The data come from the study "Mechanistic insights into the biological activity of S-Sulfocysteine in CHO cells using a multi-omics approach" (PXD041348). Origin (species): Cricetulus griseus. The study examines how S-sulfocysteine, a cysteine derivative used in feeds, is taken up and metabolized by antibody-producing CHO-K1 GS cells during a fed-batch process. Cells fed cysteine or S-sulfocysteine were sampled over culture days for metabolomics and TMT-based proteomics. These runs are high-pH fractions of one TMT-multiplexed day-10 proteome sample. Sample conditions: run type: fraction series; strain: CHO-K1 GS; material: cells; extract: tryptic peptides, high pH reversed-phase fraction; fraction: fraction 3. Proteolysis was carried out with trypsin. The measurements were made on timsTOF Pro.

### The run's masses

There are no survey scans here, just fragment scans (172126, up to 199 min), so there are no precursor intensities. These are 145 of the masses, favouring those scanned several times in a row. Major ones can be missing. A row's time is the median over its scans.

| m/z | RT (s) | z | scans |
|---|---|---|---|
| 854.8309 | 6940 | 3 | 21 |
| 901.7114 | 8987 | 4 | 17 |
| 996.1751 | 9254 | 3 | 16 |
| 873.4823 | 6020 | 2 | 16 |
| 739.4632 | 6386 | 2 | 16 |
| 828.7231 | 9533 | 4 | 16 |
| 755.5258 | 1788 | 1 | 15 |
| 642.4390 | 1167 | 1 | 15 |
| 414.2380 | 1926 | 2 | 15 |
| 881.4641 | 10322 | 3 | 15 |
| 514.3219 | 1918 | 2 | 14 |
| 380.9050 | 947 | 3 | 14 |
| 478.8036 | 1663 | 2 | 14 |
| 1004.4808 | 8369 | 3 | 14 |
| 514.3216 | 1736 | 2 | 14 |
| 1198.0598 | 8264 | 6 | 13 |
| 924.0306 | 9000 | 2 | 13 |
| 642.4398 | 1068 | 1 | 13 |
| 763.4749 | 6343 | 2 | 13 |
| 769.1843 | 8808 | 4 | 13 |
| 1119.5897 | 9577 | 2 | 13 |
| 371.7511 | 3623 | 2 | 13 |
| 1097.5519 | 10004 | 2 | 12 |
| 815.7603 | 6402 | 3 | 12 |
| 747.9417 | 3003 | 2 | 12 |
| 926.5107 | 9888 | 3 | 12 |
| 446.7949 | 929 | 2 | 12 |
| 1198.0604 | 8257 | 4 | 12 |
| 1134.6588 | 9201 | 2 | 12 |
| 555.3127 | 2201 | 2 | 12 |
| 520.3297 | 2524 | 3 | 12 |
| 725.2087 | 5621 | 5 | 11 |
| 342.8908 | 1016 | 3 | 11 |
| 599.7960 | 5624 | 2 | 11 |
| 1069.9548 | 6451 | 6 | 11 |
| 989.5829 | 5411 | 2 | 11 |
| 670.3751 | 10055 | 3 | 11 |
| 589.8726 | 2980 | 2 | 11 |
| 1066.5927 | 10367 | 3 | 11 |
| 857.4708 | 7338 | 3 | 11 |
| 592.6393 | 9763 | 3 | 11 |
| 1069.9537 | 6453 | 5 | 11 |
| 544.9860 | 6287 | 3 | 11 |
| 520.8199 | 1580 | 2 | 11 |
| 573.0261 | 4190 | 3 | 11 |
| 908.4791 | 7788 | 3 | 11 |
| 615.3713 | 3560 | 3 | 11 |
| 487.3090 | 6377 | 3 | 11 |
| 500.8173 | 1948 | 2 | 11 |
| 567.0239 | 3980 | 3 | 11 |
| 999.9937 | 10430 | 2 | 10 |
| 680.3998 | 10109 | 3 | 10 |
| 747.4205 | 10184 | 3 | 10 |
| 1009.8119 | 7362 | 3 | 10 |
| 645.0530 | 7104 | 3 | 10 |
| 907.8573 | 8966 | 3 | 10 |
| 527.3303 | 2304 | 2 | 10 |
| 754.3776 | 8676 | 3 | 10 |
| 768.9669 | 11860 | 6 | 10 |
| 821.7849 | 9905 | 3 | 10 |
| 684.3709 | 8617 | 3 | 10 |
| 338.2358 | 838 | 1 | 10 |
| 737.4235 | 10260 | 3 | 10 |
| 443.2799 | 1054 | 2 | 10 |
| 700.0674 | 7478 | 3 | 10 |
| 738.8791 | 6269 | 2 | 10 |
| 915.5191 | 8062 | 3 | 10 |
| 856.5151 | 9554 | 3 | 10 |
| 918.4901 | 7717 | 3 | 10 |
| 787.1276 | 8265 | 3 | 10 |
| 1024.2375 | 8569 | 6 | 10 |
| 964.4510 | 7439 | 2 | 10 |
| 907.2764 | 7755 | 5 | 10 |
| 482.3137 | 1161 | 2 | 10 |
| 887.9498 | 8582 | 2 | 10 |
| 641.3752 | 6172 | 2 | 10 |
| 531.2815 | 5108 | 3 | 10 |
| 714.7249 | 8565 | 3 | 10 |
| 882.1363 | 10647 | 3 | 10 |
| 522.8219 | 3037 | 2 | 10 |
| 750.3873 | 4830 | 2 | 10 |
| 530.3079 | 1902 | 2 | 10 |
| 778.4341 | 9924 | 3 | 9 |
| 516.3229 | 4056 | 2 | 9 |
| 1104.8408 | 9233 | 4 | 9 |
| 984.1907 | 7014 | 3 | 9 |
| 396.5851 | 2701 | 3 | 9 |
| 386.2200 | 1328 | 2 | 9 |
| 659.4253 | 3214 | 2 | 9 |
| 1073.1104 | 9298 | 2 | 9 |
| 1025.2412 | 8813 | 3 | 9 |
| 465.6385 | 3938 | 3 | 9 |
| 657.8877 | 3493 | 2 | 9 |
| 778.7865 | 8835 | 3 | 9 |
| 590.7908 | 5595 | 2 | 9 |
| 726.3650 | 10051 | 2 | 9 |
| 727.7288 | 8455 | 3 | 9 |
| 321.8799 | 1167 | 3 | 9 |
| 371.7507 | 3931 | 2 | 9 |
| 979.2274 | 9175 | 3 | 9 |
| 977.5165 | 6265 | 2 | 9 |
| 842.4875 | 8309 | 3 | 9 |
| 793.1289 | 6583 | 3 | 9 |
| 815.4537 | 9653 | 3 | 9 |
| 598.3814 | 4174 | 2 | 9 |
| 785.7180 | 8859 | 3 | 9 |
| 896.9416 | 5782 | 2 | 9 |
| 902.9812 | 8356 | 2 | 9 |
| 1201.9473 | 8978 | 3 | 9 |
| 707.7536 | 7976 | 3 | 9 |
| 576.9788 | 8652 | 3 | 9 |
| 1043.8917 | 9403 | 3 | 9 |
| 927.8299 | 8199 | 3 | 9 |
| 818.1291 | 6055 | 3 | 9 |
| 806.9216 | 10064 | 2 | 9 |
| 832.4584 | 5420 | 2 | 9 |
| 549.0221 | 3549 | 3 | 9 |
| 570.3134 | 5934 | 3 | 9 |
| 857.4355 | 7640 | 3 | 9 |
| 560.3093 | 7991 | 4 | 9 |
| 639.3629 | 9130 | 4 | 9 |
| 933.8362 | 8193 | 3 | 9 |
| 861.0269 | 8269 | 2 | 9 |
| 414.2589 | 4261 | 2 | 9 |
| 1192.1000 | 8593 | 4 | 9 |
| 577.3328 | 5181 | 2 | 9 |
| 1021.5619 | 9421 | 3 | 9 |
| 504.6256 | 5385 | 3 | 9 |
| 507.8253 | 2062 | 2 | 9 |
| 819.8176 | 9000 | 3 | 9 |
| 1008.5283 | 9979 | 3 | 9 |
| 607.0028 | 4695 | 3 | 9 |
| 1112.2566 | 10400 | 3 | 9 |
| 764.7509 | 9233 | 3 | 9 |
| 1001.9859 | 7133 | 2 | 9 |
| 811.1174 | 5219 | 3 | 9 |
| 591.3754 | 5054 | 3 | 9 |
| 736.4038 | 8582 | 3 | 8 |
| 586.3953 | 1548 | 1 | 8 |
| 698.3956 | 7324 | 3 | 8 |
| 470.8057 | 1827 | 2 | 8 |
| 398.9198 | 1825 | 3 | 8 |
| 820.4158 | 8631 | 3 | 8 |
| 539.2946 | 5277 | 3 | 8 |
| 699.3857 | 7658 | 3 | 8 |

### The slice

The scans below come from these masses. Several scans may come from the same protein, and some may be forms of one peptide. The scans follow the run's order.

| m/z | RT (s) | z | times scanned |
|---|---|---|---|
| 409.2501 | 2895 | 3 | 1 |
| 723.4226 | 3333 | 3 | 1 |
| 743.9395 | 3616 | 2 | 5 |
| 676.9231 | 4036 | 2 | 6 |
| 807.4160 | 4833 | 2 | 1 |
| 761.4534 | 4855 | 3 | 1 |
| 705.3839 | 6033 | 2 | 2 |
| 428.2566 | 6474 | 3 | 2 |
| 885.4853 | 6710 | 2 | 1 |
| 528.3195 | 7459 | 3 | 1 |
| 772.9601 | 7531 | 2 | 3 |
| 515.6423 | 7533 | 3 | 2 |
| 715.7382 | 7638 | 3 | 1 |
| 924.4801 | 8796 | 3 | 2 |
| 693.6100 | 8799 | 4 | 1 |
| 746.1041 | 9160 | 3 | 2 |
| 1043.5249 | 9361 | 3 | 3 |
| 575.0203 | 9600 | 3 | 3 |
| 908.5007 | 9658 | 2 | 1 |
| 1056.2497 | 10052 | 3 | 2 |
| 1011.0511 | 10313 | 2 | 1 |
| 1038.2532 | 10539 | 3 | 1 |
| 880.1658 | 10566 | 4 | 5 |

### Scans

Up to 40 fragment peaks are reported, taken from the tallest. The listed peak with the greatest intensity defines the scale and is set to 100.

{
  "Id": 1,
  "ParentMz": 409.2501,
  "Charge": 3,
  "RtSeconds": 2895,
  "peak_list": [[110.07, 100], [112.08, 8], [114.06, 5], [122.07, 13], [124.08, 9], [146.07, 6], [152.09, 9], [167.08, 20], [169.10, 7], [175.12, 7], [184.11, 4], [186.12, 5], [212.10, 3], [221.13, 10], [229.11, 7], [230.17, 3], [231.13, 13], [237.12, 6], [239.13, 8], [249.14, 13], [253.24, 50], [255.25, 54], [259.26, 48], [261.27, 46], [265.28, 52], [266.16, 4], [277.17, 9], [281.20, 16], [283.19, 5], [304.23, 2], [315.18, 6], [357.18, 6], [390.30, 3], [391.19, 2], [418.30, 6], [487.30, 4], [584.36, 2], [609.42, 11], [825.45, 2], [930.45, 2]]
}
Match: (+304.21)-LSHPNVVR, probability 90%
Source protein: eIF-2-alpha kinase GCN2 (Eif2ak4, A0A8C2LFT9)
Marked peaks:
  487.30 y4
  584.36 y5
  418.30 b1
  390.30 a1
  110.07 imm H

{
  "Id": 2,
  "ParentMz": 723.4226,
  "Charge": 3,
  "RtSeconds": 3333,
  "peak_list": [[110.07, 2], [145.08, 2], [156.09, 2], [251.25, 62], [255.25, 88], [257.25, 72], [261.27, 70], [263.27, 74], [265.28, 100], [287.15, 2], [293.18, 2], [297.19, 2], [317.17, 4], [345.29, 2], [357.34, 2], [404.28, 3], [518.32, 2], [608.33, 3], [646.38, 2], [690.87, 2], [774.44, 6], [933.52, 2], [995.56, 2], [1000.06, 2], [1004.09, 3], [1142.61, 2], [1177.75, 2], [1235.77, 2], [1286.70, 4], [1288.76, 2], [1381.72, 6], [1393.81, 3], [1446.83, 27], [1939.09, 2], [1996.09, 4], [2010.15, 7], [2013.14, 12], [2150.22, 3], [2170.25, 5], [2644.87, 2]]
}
Match: (+304.21)-VNQQPNANDK(+304.21)K(+304.21), probability 40% or something else, probability 60%
Source protein: Rho-associated protein kinase 1 (H671_2g6399, A0A061IHR2), if the peptide is right
Marked peaks:
  404.28 b1
  518.32 b2
  646.38 b3
  774.44 b4

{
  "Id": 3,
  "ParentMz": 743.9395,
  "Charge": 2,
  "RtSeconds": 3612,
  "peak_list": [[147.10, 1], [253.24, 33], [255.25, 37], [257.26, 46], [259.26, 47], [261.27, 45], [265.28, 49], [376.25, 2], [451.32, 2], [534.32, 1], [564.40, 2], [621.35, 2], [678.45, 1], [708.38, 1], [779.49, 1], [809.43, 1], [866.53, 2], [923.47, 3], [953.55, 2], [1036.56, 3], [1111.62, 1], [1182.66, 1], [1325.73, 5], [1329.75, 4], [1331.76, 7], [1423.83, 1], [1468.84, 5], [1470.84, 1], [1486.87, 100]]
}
Match: (+304.21)-C(+57.02)RTSNIK(+304.21), probability 70% or something else, probability 30%
Source protein: Rho-associated protein kinase 1 (H671_2g6399, A0A061IHR2), if the peptide is right
Marked peaks:
  451.32 y1
  564.40 y2
  678.45 y3
  866.53 y5
  621.35 b2
  809.43 b4
  923.47 b5
  1036.56 b6
  1486.87 p

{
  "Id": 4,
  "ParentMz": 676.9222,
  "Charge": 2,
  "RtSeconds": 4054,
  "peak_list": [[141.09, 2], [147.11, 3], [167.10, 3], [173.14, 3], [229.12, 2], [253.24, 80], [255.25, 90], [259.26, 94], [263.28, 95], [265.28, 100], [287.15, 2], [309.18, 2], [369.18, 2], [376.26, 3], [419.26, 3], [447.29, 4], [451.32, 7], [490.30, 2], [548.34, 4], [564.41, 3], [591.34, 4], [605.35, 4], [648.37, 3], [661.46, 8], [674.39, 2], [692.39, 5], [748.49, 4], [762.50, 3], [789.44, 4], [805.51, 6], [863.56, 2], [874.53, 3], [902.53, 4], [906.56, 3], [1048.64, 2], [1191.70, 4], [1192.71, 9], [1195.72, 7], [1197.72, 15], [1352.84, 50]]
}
Match: (+304.21)-NATTPLK(+304.21), probability 90%
Source protein: Survival motor neuron protein (LOC100756440, A0A8C2MJF9)
Marked peaks:
  451.32 y1
  564.41 y2
  661.46 y3
  762.50 y4
  863.56 y5
  419.26 b1
  591.34 b3
  692.39 b4
  789.44 b5
  902.53 b6
  874.53 a6
  1352.84 p

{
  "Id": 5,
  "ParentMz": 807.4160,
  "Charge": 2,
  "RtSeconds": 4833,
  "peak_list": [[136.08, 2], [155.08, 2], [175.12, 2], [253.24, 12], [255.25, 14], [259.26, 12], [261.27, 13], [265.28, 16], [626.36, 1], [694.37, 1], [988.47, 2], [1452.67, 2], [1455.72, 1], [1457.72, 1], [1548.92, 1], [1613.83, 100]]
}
Match: (+304.21)-SGGSTMYPGLPSR, probability 90%
Source protein: Actin-related protein 2 (LOC118237649, A0A8C2QJM9)
Marked peaks:
  175.12 y1
  626.36 y6
  694.37 b5
  988.47 b7
  1613.83 p
  136.08 imm Y

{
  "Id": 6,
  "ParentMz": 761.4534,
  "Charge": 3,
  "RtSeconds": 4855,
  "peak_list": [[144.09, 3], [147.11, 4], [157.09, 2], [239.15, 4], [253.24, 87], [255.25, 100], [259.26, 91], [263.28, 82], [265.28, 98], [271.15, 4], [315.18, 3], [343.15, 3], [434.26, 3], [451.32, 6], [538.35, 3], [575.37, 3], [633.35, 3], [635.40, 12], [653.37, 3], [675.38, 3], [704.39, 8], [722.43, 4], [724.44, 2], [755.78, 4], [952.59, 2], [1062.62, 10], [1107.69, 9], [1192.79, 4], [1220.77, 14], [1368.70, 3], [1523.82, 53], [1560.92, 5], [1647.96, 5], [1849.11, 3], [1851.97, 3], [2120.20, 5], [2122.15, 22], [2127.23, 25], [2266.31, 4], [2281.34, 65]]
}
Match: (+304.21)-EIQK(+304.21)LPENSPSK(+304.21), probability 90%
Source protein: ERO1-like protein beta isoform X1 (Ero1b, A0A8C2N4H7)
Marked peaks:
  451.32 y1
  538.35 y2
  635.40 y3
  722.43 y4
  1849.11 y11
  434.26 b1
  1107.69 b4
  1220.77 b5
  1560.92 b8
  1647.96 b9
  1192.79 a5
  755.78 p-NH3+++

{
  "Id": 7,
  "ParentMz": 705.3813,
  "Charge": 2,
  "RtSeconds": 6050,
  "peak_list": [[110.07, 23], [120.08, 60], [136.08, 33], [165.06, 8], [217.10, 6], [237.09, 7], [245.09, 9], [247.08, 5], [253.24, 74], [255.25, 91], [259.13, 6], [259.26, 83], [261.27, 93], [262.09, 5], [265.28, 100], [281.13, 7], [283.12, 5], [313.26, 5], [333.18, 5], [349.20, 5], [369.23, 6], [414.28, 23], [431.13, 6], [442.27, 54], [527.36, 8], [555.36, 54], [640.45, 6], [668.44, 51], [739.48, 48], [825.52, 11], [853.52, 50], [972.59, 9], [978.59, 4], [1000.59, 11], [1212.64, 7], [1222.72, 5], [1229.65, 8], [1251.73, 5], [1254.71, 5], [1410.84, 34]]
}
Match: unknown

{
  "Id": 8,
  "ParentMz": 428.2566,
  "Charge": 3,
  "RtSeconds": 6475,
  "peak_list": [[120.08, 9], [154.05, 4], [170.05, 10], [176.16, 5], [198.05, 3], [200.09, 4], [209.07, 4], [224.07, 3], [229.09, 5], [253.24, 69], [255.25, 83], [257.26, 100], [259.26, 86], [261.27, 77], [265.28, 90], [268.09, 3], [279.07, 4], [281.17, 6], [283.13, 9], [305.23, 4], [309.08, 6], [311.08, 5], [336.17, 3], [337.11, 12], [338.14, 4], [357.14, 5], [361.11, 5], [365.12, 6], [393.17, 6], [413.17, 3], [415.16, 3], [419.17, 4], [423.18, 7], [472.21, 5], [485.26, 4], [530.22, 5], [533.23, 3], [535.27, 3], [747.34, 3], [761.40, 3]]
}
Match: no confident match

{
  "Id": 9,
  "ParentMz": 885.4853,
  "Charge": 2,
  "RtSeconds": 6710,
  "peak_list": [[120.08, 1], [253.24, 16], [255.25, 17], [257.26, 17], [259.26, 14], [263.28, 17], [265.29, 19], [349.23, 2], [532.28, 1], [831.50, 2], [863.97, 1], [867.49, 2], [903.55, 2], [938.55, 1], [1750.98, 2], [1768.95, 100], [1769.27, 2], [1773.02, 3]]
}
Match: no peptide assigned

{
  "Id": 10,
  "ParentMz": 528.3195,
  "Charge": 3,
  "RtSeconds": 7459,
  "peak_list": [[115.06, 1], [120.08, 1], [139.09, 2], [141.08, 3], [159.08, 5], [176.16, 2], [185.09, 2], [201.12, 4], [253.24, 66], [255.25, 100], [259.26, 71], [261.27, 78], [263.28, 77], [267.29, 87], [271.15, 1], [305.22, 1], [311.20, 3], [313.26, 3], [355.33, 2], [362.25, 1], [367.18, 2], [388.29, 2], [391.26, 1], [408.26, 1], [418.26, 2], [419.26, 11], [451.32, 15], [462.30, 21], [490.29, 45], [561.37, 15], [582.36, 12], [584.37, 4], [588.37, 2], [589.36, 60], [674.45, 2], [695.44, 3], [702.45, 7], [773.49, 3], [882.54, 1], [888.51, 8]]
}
Match: (+304.21)-GGAVLADIMK(+304.21), probability 99%
Source protein: Actin-related protein 2 (LOC118237649, A0A8C2QJM9)
Marked peaks:
  451.32 y1
  582.36 y2
  695.44 y3
  419.26 b2
  490.29 b3
  589.36 b4
  702.45 b5
  773.49 b6
  888.51 b7
  391.26 a2
  462.30 a3
  561.37 a4
  674.45 a5

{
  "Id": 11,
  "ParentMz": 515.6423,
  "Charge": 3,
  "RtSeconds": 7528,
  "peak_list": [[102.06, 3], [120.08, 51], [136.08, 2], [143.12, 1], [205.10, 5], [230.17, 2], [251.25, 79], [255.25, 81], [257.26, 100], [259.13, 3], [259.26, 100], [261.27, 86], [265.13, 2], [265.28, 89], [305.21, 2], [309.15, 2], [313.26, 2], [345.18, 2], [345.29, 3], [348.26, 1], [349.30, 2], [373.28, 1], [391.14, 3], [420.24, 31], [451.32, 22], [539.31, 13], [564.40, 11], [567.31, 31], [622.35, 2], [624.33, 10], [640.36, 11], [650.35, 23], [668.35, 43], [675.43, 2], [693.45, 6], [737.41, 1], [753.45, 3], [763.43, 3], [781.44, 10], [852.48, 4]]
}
Match: (+304.21)-DFTLAELK(+304.21), probability 99%
Source protein: Membrane-associated progesterone receptor component 1 (Pgrmc1, A0A3L7H5N7)
Marked peaks:
  451.32 y1
  564.40 y2
  420.24 b1
  567.31 b2
  668.35 b3
  781.44 b4
  852.48 b5
  675.43 y3-H2O
  650.35 b3-H2O
  763.43 b4-H2O
  539.31 a2
  640.36 a3
  753.45 a4
  120.08 imm F
  305.21 tag ion

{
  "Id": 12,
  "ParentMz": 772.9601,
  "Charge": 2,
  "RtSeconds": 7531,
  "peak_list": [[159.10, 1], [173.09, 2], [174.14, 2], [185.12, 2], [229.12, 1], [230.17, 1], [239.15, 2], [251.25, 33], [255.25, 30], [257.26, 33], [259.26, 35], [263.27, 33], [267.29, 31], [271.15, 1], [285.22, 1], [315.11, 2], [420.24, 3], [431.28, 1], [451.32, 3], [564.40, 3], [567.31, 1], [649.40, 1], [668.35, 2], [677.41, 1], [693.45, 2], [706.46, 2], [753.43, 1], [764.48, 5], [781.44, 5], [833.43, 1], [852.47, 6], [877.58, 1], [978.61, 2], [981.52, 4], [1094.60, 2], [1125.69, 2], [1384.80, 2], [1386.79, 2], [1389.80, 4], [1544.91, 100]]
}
Same neutral mass as scan 11, in a different charge state and at about the same time. The peaks in common include scan 11's b1, b2, b3, b4, b5, y1 and y2.
Match: (+304.21)-DFTLAELK(+304.21), probability 90%
Source protein: Membrane-associated progesterone receptor component 1 (Pgrmc1, A0A3L7H5N7)
Marked peaks:
  451.32 y1
  564.40 y2
  693.45 y3
  764.48 y4
  978.61 y6
  1125.69 y7
  420.24 b1
  567.31 b2
  668.35 b3
  781.44 b4
  852.47 b5
  981.52 b6
  1094.60 b7
  1544.91 p

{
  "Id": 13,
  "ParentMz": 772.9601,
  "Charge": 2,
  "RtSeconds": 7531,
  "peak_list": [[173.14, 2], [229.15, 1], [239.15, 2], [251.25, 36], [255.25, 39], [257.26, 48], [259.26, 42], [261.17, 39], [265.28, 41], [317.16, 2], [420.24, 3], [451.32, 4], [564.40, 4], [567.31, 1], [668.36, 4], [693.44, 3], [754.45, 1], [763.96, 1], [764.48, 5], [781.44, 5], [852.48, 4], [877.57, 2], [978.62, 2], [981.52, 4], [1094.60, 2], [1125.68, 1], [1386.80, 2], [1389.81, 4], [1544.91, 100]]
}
Same precursor as scan 12 and at about the same time. The peaks in common include that scan's b6, b7, y1, y2, y3, y4, y6 and y7.
Match: (+304.21)-DFTLAELK(+304.21), probability 90%
Source protein: Membrane-associated progesterone receptor component 1 (Pgrmc1, A0A3L7H5N7)
Marked peaks:
  451.32 y1
  564.40 y2
  693.44 y3
  764.48 y4
  877.57 y5
  978.62 y6
  1125.68 y7
  420.24 b1
  567.31 b2
  668.36 b3
  781.44 b4
  852.48 b5
  981.52 b6
  1094.60 b7
  763.96 p-H2O++
  1544.91 p

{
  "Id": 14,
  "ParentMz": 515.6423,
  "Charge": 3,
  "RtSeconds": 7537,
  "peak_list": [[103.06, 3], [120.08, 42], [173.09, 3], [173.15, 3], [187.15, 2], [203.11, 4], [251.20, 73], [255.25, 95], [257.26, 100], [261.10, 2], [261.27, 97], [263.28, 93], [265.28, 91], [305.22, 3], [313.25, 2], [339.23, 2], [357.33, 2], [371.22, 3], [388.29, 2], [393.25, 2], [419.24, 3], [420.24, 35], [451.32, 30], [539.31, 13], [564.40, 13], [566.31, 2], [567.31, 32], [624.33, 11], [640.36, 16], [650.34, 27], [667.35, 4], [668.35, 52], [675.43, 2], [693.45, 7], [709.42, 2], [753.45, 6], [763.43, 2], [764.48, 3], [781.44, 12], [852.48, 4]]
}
The same precursor as scan 11 and at about the same time. Shared peaks include scan 11's b1, b2, b3, b4, b5, y1 and y2.
Match: (+304.21)-DFTLAELK(+304.21), probability 99%
Source protein: Membrane-associated progesterone receptor component 1 (Pgrmc1, A0A3L7H5N7)
Marked peaks:
  451.32 y1
  564.40 y2
  693.45 y3
  764.48 y4
  420.24 b1
  567.31 b2
  668.35 b3
  781.44 b4
  852.48 b5
  675.43 y3-H2O
  650.34 b3-H2O
  763.43 b4-H2O
  539.31 a2
  640.36 a3
  753.45 a4
  120.08 imm F
  305.22 tag ion

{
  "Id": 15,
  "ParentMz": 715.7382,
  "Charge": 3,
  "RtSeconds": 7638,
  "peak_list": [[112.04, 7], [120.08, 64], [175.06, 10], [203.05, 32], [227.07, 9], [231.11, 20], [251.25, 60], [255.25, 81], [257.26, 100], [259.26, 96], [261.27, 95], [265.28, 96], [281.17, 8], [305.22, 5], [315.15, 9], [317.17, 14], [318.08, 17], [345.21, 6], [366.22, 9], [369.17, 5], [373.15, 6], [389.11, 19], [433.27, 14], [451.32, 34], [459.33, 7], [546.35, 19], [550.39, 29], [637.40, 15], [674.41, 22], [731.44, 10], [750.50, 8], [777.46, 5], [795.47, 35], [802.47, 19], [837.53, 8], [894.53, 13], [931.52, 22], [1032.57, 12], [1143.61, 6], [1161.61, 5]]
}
Match: (+304.21)-QIQGAETEFSSLVK(+304.21), probability 99%
Source protein: eIF-2-alpha kinase GCN2 (Eif2ak4, A0A8C2LFT9)
Marked peaks:
  451.32 y1
  550.39 y2
  750.50 y4
  837.53 y5
  433.27 b1
  546.35 b2
  674.41 b3
  731.44 b4
  802.47 b5
  931.52 b6
  1032.57 b7
  1161.61 b8
  1143.61 b8-H2O
  120.08 imm F

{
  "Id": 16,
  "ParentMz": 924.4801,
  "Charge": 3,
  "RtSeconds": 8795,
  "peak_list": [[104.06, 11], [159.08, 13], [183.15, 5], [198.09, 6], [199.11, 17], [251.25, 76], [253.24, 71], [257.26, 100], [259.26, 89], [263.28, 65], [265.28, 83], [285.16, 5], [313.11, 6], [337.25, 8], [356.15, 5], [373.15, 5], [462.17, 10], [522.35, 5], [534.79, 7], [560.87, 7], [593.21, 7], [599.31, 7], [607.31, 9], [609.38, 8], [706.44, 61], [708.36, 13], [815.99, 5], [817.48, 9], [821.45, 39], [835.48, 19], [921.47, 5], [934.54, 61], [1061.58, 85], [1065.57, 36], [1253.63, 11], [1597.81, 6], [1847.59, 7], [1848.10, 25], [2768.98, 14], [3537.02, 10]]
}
Match: (+304.21)-NGMTILMMGSADALPEEPSAK(+304.21), probability 99%
Source protein: Rho-associated protein kinase 1 (H671_2g6399, A0A061IHR2)
Marked peaks:
  522.35 y2
  609.38 y3
  706.44 y4
  835.48 y5
  1061.58 y7
  607.31 b3
  708.36 b4
  821.45 b5
  934.54 b6
  1065.57 b7
  1253.63 b9
  817.48 y5-H2O
  104.06 imm M

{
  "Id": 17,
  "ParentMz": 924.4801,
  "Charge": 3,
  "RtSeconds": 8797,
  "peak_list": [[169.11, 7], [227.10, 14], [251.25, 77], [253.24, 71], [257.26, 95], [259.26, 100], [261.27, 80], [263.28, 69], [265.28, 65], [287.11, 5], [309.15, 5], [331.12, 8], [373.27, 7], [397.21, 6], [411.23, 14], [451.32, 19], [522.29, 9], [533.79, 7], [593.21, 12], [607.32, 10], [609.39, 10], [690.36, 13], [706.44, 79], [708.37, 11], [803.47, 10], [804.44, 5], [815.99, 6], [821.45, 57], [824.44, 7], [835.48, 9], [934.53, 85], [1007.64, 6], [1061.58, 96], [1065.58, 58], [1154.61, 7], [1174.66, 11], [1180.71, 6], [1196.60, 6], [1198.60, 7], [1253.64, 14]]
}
The same precursor as scan 16 and at about the same time. Recurring here: that scan's b5, b6, b7, b9, y3, y4, y5 and y7.
Match: (+304.21)-NGMTILMMGSADALPEEPSAK(+304.21), probability 99%
Source protein: Rho-associated protein kinase 1 (H671_2g6399, A0A061IHR2)
Marked peaks:
  451.32 y1
  609.39 y3
  706.44 y4
  835.48 y5
  1061.58 y7
  1174.66 y8
  607.32 b3
  708.37 b4
  821.45 b5
  934.53 b6
  1065.58 b7
  1253.64 b9
  522.29 y7-H2O++
  690.36 b4-H2O
  227.10 internal-PE
  331.12 internal-GSAD

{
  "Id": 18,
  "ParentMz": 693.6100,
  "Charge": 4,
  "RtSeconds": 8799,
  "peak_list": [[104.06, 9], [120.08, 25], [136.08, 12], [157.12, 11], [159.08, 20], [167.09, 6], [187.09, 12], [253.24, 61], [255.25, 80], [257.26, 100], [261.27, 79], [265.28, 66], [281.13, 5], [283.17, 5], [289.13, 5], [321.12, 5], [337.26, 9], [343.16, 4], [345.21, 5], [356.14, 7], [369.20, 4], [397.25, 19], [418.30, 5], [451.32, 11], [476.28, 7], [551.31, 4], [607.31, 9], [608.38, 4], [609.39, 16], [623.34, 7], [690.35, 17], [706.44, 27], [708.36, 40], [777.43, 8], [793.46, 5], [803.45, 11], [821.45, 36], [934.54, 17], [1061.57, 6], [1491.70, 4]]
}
The same neutral mass as scan 16, at another charge and at about the same time. The peaks in common include scan 16's b3, b4, b5, b6, y3, y4 and y7.
Match: (+304.21)-NGMTILMMGSADALPEEPSAK(+304.21), probability 99%
Source protein: Rho-associated protein kinase 1 (H671_2g6399, A0A061IHR2)
Marked peaks:
  451.32 y1
  609.39 y3
  706.44 y4
  1061.57 y7
  623.34 y9++
  476.28 b2
  607.31 b3
  708.36 b4
  821.45 b5
  934.54 b6
  345.21 y4-NH3++
  690.35 b4-H2O
  803.45 b5-H2O
  793.46 a5
  356.14 internal-PEE

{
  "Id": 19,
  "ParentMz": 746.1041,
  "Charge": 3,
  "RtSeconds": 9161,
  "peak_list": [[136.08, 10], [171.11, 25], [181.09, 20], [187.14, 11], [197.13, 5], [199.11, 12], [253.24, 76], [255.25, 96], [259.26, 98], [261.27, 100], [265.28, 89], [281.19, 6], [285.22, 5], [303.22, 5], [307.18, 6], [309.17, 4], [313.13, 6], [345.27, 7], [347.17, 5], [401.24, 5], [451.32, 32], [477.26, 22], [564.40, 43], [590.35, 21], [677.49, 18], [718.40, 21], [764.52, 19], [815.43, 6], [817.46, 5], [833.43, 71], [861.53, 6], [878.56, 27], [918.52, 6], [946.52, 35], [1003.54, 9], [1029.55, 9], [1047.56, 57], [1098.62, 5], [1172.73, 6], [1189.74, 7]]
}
Match: (+304.21)-GDLQDLTPTINSLIK(+304.21), probability 99%
Source protein: eIF-2-alpha kinase GCN2 (Eif2ak4, A0A8C2LFT9)
Marked peaks:
  451.32 y1
  564.40 y2
  677.49 y3
  764.52 y4
  878.56 y5
  1189.74 y8
  477.26 b2
  590.35 b3
  718.40 b4
  833.43 b5
  946.52 b6
  1047.56 b7
  861.53 y5-NH3
  1172.73 y8-NH3
  1029.55 b7-H2O
  918.52 a6

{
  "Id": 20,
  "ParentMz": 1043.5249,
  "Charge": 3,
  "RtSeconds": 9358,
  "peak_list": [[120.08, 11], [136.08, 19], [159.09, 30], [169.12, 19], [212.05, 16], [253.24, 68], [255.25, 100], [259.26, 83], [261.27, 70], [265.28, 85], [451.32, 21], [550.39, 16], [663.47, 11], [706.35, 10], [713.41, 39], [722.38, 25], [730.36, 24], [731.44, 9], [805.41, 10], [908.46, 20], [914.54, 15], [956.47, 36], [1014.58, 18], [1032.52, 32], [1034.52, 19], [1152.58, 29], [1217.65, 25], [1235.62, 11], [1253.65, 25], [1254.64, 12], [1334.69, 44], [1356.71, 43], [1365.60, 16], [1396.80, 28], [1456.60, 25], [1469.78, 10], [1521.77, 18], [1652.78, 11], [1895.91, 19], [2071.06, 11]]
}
Match: (+304.21)-C(+57.02)SAVWSEDGC(+57.02)IYPATITSIDFK(+304.21), probability 90%
Source protein: Survival motor neuron protein (LOC100756440, A0A8C2MJF9)
Marked peaks:
  451.32 y1
  713.41 y3
  1014.58 y6
  1396.80 y10
  722.38 b4
  908.46 b5
  1456.60 b10
  120.08 imm F
  136.08 imm Y
  159.09 imm W

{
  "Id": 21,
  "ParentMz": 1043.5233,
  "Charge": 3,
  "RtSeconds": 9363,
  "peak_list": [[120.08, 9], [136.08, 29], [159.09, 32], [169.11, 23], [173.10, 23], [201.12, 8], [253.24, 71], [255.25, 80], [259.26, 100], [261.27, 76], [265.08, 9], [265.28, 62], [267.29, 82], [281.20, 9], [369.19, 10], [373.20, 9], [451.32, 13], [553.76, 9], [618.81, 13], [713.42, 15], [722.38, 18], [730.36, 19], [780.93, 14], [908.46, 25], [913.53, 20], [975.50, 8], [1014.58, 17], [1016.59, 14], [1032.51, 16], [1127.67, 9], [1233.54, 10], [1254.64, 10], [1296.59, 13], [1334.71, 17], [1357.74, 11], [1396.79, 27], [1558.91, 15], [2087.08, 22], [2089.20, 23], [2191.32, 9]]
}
The same precursor as scan 20 and at about the same time. Shared peaks include that scan's b4, b5, y1, y3, y6 and y10.
Match: (+304.21)-C(+57.02)SAVWSEDGC(+57.02)IYPATITSIDFK(+304.21), probability 90%
Source protein: Survival motor neuron protein (LOC100756440, A0A8C2MJF9)
Marked peaks:
  451.32 y1
  713.42 y3
  913.53 y5
  1014.58 y6
  1127.67 y7
  1396.79 y10
  722.38 b4
  908.46 b5
  1296.59 b9
  120.08 imm F
  136.08 imm Y
  159.09 imm W

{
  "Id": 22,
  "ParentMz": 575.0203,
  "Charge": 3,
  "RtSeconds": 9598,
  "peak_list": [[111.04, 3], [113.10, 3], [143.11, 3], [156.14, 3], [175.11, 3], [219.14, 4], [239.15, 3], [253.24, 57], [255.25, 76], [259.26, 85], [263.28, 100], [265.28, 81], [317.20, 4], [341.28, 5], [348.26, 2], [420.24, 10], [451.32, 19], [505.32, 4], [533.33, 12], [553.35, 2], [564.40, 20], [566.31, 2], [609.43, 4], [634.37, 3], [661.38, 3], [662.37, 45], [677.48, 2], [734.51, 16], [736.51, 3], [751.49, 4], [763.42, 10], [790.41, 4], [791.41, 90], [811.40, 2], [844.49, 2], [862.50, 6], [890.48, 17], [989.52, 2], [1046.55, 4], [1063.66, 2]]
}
Match: (+304.21)-DLEEVVGLLK(+304.21), probability 99%
Source protein: eIF-2-alpha kinase GCN2 (Eif2ak4, A0A8C2LFT9)
Marked peaks:
  451.32 y1
  564.40 y2
  677.48 y3
  734.51 y4
  420.24 b1
  533.33 b2
  662.37 b3
  791.41 b4
  890.48 b5
  634.37 a3
  763.42 a4

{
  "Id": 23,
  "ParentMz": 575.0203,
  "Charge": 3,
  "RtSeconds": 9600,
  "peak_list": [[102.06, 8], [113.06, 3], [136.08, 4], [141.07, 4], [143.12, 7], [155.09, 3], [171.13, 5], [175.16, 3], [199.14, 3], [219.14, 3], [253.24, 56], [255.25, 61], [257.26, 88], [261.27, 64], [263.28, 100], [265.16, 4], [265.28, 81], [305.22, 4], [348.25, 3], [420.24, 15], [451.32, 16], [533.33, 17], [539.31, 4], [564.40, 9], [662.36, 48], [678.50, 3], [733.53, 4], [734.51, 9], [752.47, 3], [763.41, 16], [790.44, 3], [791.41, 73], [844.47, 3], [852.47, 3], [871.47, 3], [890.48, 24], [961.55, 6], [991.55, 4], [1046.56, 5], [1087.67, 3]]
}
The same precursor as scan 22 and at about the same time. Recurring here: that scan's b1, b2, b3, b4, b5, y1, y2 and y4.
Match: (+304.21)-DLEEVVGLLK(+304.21), probability 99%
Source protein: eIF-2-alpha kinase GCN2 (Eif2ak4, A0A8C2LFT9)
Marked peaks:
  451.32 y1
  564.40 y2
  734.51 y4
  420.24 b1
  533.33 b2
  662.36 b3
  791.41 b4
  890.48 b5
  1046.56 b7
  763.41 a4
  102.06 imm E

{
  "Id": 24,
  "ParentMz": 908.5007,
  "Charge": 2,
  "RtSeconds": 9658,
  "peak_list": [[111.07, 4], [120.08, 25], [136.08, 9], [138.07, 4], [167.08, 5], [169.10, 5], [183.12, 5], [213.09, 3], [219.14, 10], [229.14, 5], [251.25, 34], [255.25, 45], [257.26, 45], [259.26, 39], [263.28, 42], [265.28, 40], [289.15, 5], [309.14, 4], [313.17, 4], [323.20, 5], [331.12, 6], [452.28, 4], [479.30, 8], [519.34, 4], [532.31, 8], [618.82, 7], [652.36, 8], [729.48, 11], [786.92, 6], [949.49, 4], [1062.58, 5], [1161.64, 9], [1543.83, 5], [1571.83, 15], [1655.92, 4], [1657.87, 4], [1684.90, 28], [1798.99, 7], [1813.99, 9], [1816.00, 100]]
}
Match: (+304.21)-FEAPEALFQPHLI, probability 99%
Source protein: Actin-related protein 2 (LOC118237649, A0A8C2QJM9)
Marked peaks:
  479.30 y4
  452.28 b1
  652.36 b3
  949.49 b6
  1062.58 b7
  1571.83 b11
  1684.90 b12
  1816.00 p
  120.08 imm F

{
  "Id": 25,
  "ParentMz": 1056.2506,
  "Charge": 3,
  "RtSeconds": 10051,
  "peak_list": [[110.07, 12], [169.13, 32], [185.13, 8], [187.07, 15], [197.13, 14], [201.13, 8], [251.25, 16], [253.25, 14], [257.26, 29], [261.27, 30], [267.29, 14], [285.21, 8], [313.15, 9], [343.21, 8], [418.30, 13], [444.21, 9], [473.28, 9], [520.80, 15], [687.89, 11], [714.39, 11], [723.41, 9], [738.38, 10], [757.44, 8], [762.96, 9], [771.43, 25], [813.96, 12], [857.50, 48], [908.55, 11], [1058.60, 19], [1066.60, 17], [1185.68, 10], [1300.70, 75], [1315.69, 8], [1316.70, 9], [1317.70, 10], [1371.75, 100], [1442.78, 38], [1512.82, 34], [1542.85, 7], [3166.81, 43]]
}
Match: (+304.21)-IPENVSLQDAAVLPVSYGTAILAVEHR, probability 90%
Source protein: Crystallin zeta like 2 (LOC100752419, A0A8C2QFB0)
Marked peaks:
  1066.60 y10
  1316.70 y12
  1512.82 y14
  418.30 b1
  857.50 b5
  1185.68 b8
  1300.70 b9
  1371.75 b10
  1442.78 b11
  1317.70 y25-H2O++
  169.13 internal-PV-CO
  185.13 internal-AI
  197.13 internal-PV
  444.21 internal-SLQD
  110.07 imm H

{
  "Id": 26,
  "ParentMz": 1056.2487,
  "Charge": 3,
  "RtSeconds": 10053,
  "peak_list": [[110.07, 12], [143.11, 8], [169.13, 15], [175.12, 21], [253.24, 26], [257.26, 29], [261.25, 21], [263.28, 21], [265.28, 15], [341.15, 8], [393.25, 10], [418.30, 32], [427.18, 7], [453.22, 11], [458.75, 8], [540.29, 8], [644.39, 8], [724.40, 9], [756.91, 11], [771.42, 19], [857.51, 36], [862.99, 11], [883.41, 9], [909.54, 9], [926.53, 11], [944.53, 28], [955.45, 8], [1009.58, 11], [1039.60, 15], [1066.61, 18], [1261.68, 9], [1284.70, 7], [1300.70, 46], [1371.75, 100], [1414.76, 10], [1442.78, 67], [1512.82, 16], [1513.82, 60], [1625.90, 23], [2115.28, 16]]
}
The same precursor as scan 25 and at about the same time. Recurring here: that scan's b1, b5, b9, b10, b11, y10 and y14.
Match: (+304.21)-IPENVSLQDAAVLPVSYGTAILAVEHR, probability 99%
Source protein: Crystallin zeta like 2 (LOC100752419, A0A8C2QFB0)
Marked peaks:
  175.12 y1
  540.29 y4
  724.40 y6
  1009.58 y9
  1066.61 y10
  1512.82 y14
  756.91 y14++
  1625.90 y15
  862.99 y16++
  418.30 b1
  644.39 b3
  857.51 b5
  944.53 b6
  1300.70 b9
  1371.75 b10
  1442.78 b11
  926.53 b6-H2O
  1039.60 b7-H2O
  110.07 imm H

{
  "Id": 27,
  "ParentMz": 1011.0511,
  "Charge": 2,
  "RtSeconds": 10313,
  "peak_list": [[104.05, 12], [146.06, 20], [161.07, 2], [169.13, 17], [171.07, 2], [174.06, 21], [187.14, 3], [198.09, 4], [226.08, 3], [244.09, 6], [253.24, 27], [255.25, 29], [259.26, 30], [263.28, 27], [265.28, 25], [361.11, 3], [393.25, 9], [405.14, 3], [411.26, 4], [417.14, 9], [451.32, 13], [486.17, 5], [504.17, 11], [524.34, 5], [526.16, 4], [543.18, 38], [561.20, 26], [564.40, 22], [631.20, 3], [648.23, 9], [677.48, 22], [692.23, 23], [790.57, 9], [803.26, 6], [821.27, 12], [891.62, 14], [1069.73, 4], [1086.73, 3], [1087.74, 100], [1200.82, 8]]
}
Match: (+42.01)-MDQSGMEIPVTLIIK(+304.21), probability 99%
Source protein: Homocysteine-responsive endoplasmic reticulum-resident ubiquitin-like domain member 2 protein (Herpud2, A0A061I6F7)
Marked peaks:
  451.32 y1
  564.40 y2
  677.48 y3
  790.57 y4
  891.62 y5
  1087.74 y7
  1200.82 y8
  174.06 b1
  417.14 b3
  504.17 b4
  561.20 b5
  692.23 b6
  821.27 b7
  1069.73 y7-H2O
  486.17 b4-H2O
  543.18 b5-H2O
  803.26 b7-H2O
  146.06 a1
  244.09 internal-DQ
  405.14 internal-SGME
  411.26 internal-IPVT
  524.34 internal-PVTLI
  104.05 imm M

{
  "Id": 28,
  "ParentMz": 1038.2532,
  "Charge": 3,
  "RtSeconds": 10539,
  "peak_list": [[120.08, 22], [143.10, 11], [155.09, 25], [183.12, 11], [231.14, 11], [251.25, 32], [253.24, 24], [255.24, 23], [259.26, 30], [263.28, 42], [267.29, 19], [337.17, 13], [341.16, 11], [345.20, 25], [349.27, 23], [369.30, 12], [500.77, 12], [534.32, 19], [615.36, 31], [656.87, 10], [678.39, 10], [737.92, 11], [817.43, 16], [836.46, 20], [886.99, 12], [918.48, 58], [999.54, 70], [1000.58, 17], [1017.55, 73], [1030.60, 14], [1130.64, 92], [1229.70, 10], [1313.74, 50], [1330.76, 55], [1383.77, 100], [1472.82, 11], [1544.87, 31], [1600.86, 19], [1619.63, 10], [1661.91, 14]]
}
Match: (+304.21)-TQPGETVLVTAAAGATGLAVIDVATNVLR, probability 90%
Source protein: Crystallin zeta like 2 (LOC100752419, A0A8C2QFB0)
Marked peaks:
  1000.58 y9
  534.32 b2
  817.43 b5
  918.48 b6
  1017.55 b7
  1130.64 b8
  1229.70 b9
  1330.76 b10
  1472.82 b12
  1600.86 b14
  999.54 b7-H2O
  1313.74 b10-NH3
  1383.77 b11-H2O

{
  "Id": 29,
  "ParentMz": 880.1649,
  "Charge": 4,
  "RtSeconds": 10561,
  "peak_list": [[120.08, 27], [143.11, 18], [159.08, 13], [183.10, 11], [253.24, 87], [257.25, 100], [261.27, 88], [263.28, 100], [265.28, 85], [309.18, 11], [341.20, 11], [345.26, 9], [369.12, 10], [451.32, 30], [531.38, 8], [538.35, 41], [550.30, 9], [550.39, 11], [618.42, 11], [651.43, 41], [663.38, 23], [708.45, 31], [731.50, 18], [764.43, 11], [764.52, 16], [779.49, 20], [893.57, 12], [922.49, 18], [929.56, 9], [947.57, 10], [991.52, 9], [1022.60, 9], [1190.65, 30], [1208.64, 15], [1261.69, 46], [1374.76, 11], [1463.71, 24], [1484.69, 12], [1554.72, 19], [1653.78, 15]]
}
Match: not identified

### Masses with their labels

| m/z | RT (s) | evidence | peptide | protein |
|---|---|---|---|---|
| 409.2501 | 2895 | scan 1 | (+304.21)-LSHPNVVR | Eif2ak4 |
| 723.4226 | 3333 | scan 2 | (+304.21)-VNQQPNANDK(+304.21)K(+304.21) (only a guess) | Rho-associated protein kinase 1 (A0A061IHR2), if the peptide is right |
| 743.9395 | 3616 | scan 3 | (+304.21)-C(+57.02)RTSNIK(+304.21) (uncertain) | Rho-associated protein kinase 1 (A0A061IHR2), if the peptide is right |
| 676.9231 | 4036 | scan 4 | (+304.21)-NATTPLK(+304.21) | Survival motor neuron protein (A0A8C2MJF9) |
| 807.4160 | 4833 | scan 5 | (+304.21)-SGGSTMYPGLPSR | Actin-related protein 2 (A0A8C2QJM9) |
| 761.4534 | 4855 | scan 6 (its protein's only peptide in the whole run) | (+304.21)-EIQK(+304.21)LPENSPSK(+304.21) | Ero1b (rests on one peptide) |
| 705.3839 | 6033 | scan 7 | unassigned | - |
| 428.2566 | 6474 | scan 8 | unassigned | - |
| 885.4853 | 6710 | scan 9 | unassigned | - |
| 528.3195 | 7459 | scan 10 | (+304.21)-GGAVLADIMK(+304.21) | Actin-related protein 2 (A0A8C2QJM9) |
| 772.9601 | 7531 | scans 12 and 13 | (+304.21)-DFTLAELK(+304.21) | Pgrmc1 |
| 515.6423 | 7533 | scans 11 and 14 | (+304.21)-DFTLAELK(+304.21) | Pgrmc1 |
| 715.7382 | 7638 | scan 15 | (+304.21)-QIQGAETEFSSLVK(+304.21) | Eif2ak4 |
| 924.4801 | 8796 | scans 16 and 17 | (+304.21)-NGMTILMMGSADALPEEPSAK(+304.21) | Rho-associated protein kinase 1 (A0A061IHR2) |
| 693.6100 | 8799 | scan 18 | (+304.21)-NGMTILMMGSADALPEEPSAK(+304.21) | Rho-associated protein kinase 1 (A0A061IHR2) |
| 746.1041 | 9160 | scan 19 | (+304.21)-GDLQDLTPTINSLIK(+304.21) | Eif2ak4 |
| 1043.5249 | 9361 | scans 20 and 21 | (+304.21)-C(+57.02)SAVWSEDGC(+57.02)IYPATITSIDFK(+304.21) | Survival motor neuron protein (A0A8C2MJF9) |
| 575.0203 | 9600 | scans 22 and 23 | (+304.21)-DLEEVVGLLK(+304.21) | Eif2ak4 |
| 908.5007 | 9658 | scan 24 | (+304.21)-FEAPEALFQPHLI | Actin-related protein 2 (A0A8C2QJM9) |
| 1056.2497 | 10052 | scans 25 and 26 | (+304.21)-IPENVSLQDAAVLPVSYGTAILAVEHR | Crystallin zeta like 2 (A0A8C2QFB0) |
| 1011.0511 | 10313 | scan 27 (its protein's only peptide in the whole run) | (+42.01)-MDQSGMEIPVTLIIK(+304.21) | Herpud2 (rests on one peptide) |
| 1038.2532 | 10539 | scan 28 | (+304.21)-TQPGETVLVTAAAGATGLAVIDVATNVLR | Crystallin zeta like 2 (A0A8C2QFB0) |
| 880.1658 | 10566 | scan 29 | unassigned | - |

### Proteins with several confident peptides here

- Scans 1, 15, 19, 22 and 23: 4 peptides of eIF-2-alpha kinase GCN2 (Eif2ak4, A0A8C2LFT9). These scans cover residues 339-360, 1266-1280 and 1295-1304 of its 1650 residues.
- Scans 4, 20 and 21: 2 peptides of Survival motor neuron protein (LOC100756440, A0A8C2MJF9). These scans cover residues 81-87 and 95-116 of its 287 residues.
- Scans 5, 10 and 24: 3 peptides of Actin-related protein 2 (LOC118237649, A0A8C2QJM9). These scans cover residues 259-271, 304-316 and 357-366 of its 394 residues.
- Scans 25, 26 and 28: 2 peptides of Crystallin zeta like 2 (LOC100752419, A0A8C2QFB0). These scans cover residues 133-159 and 162-190 of its 351 residues.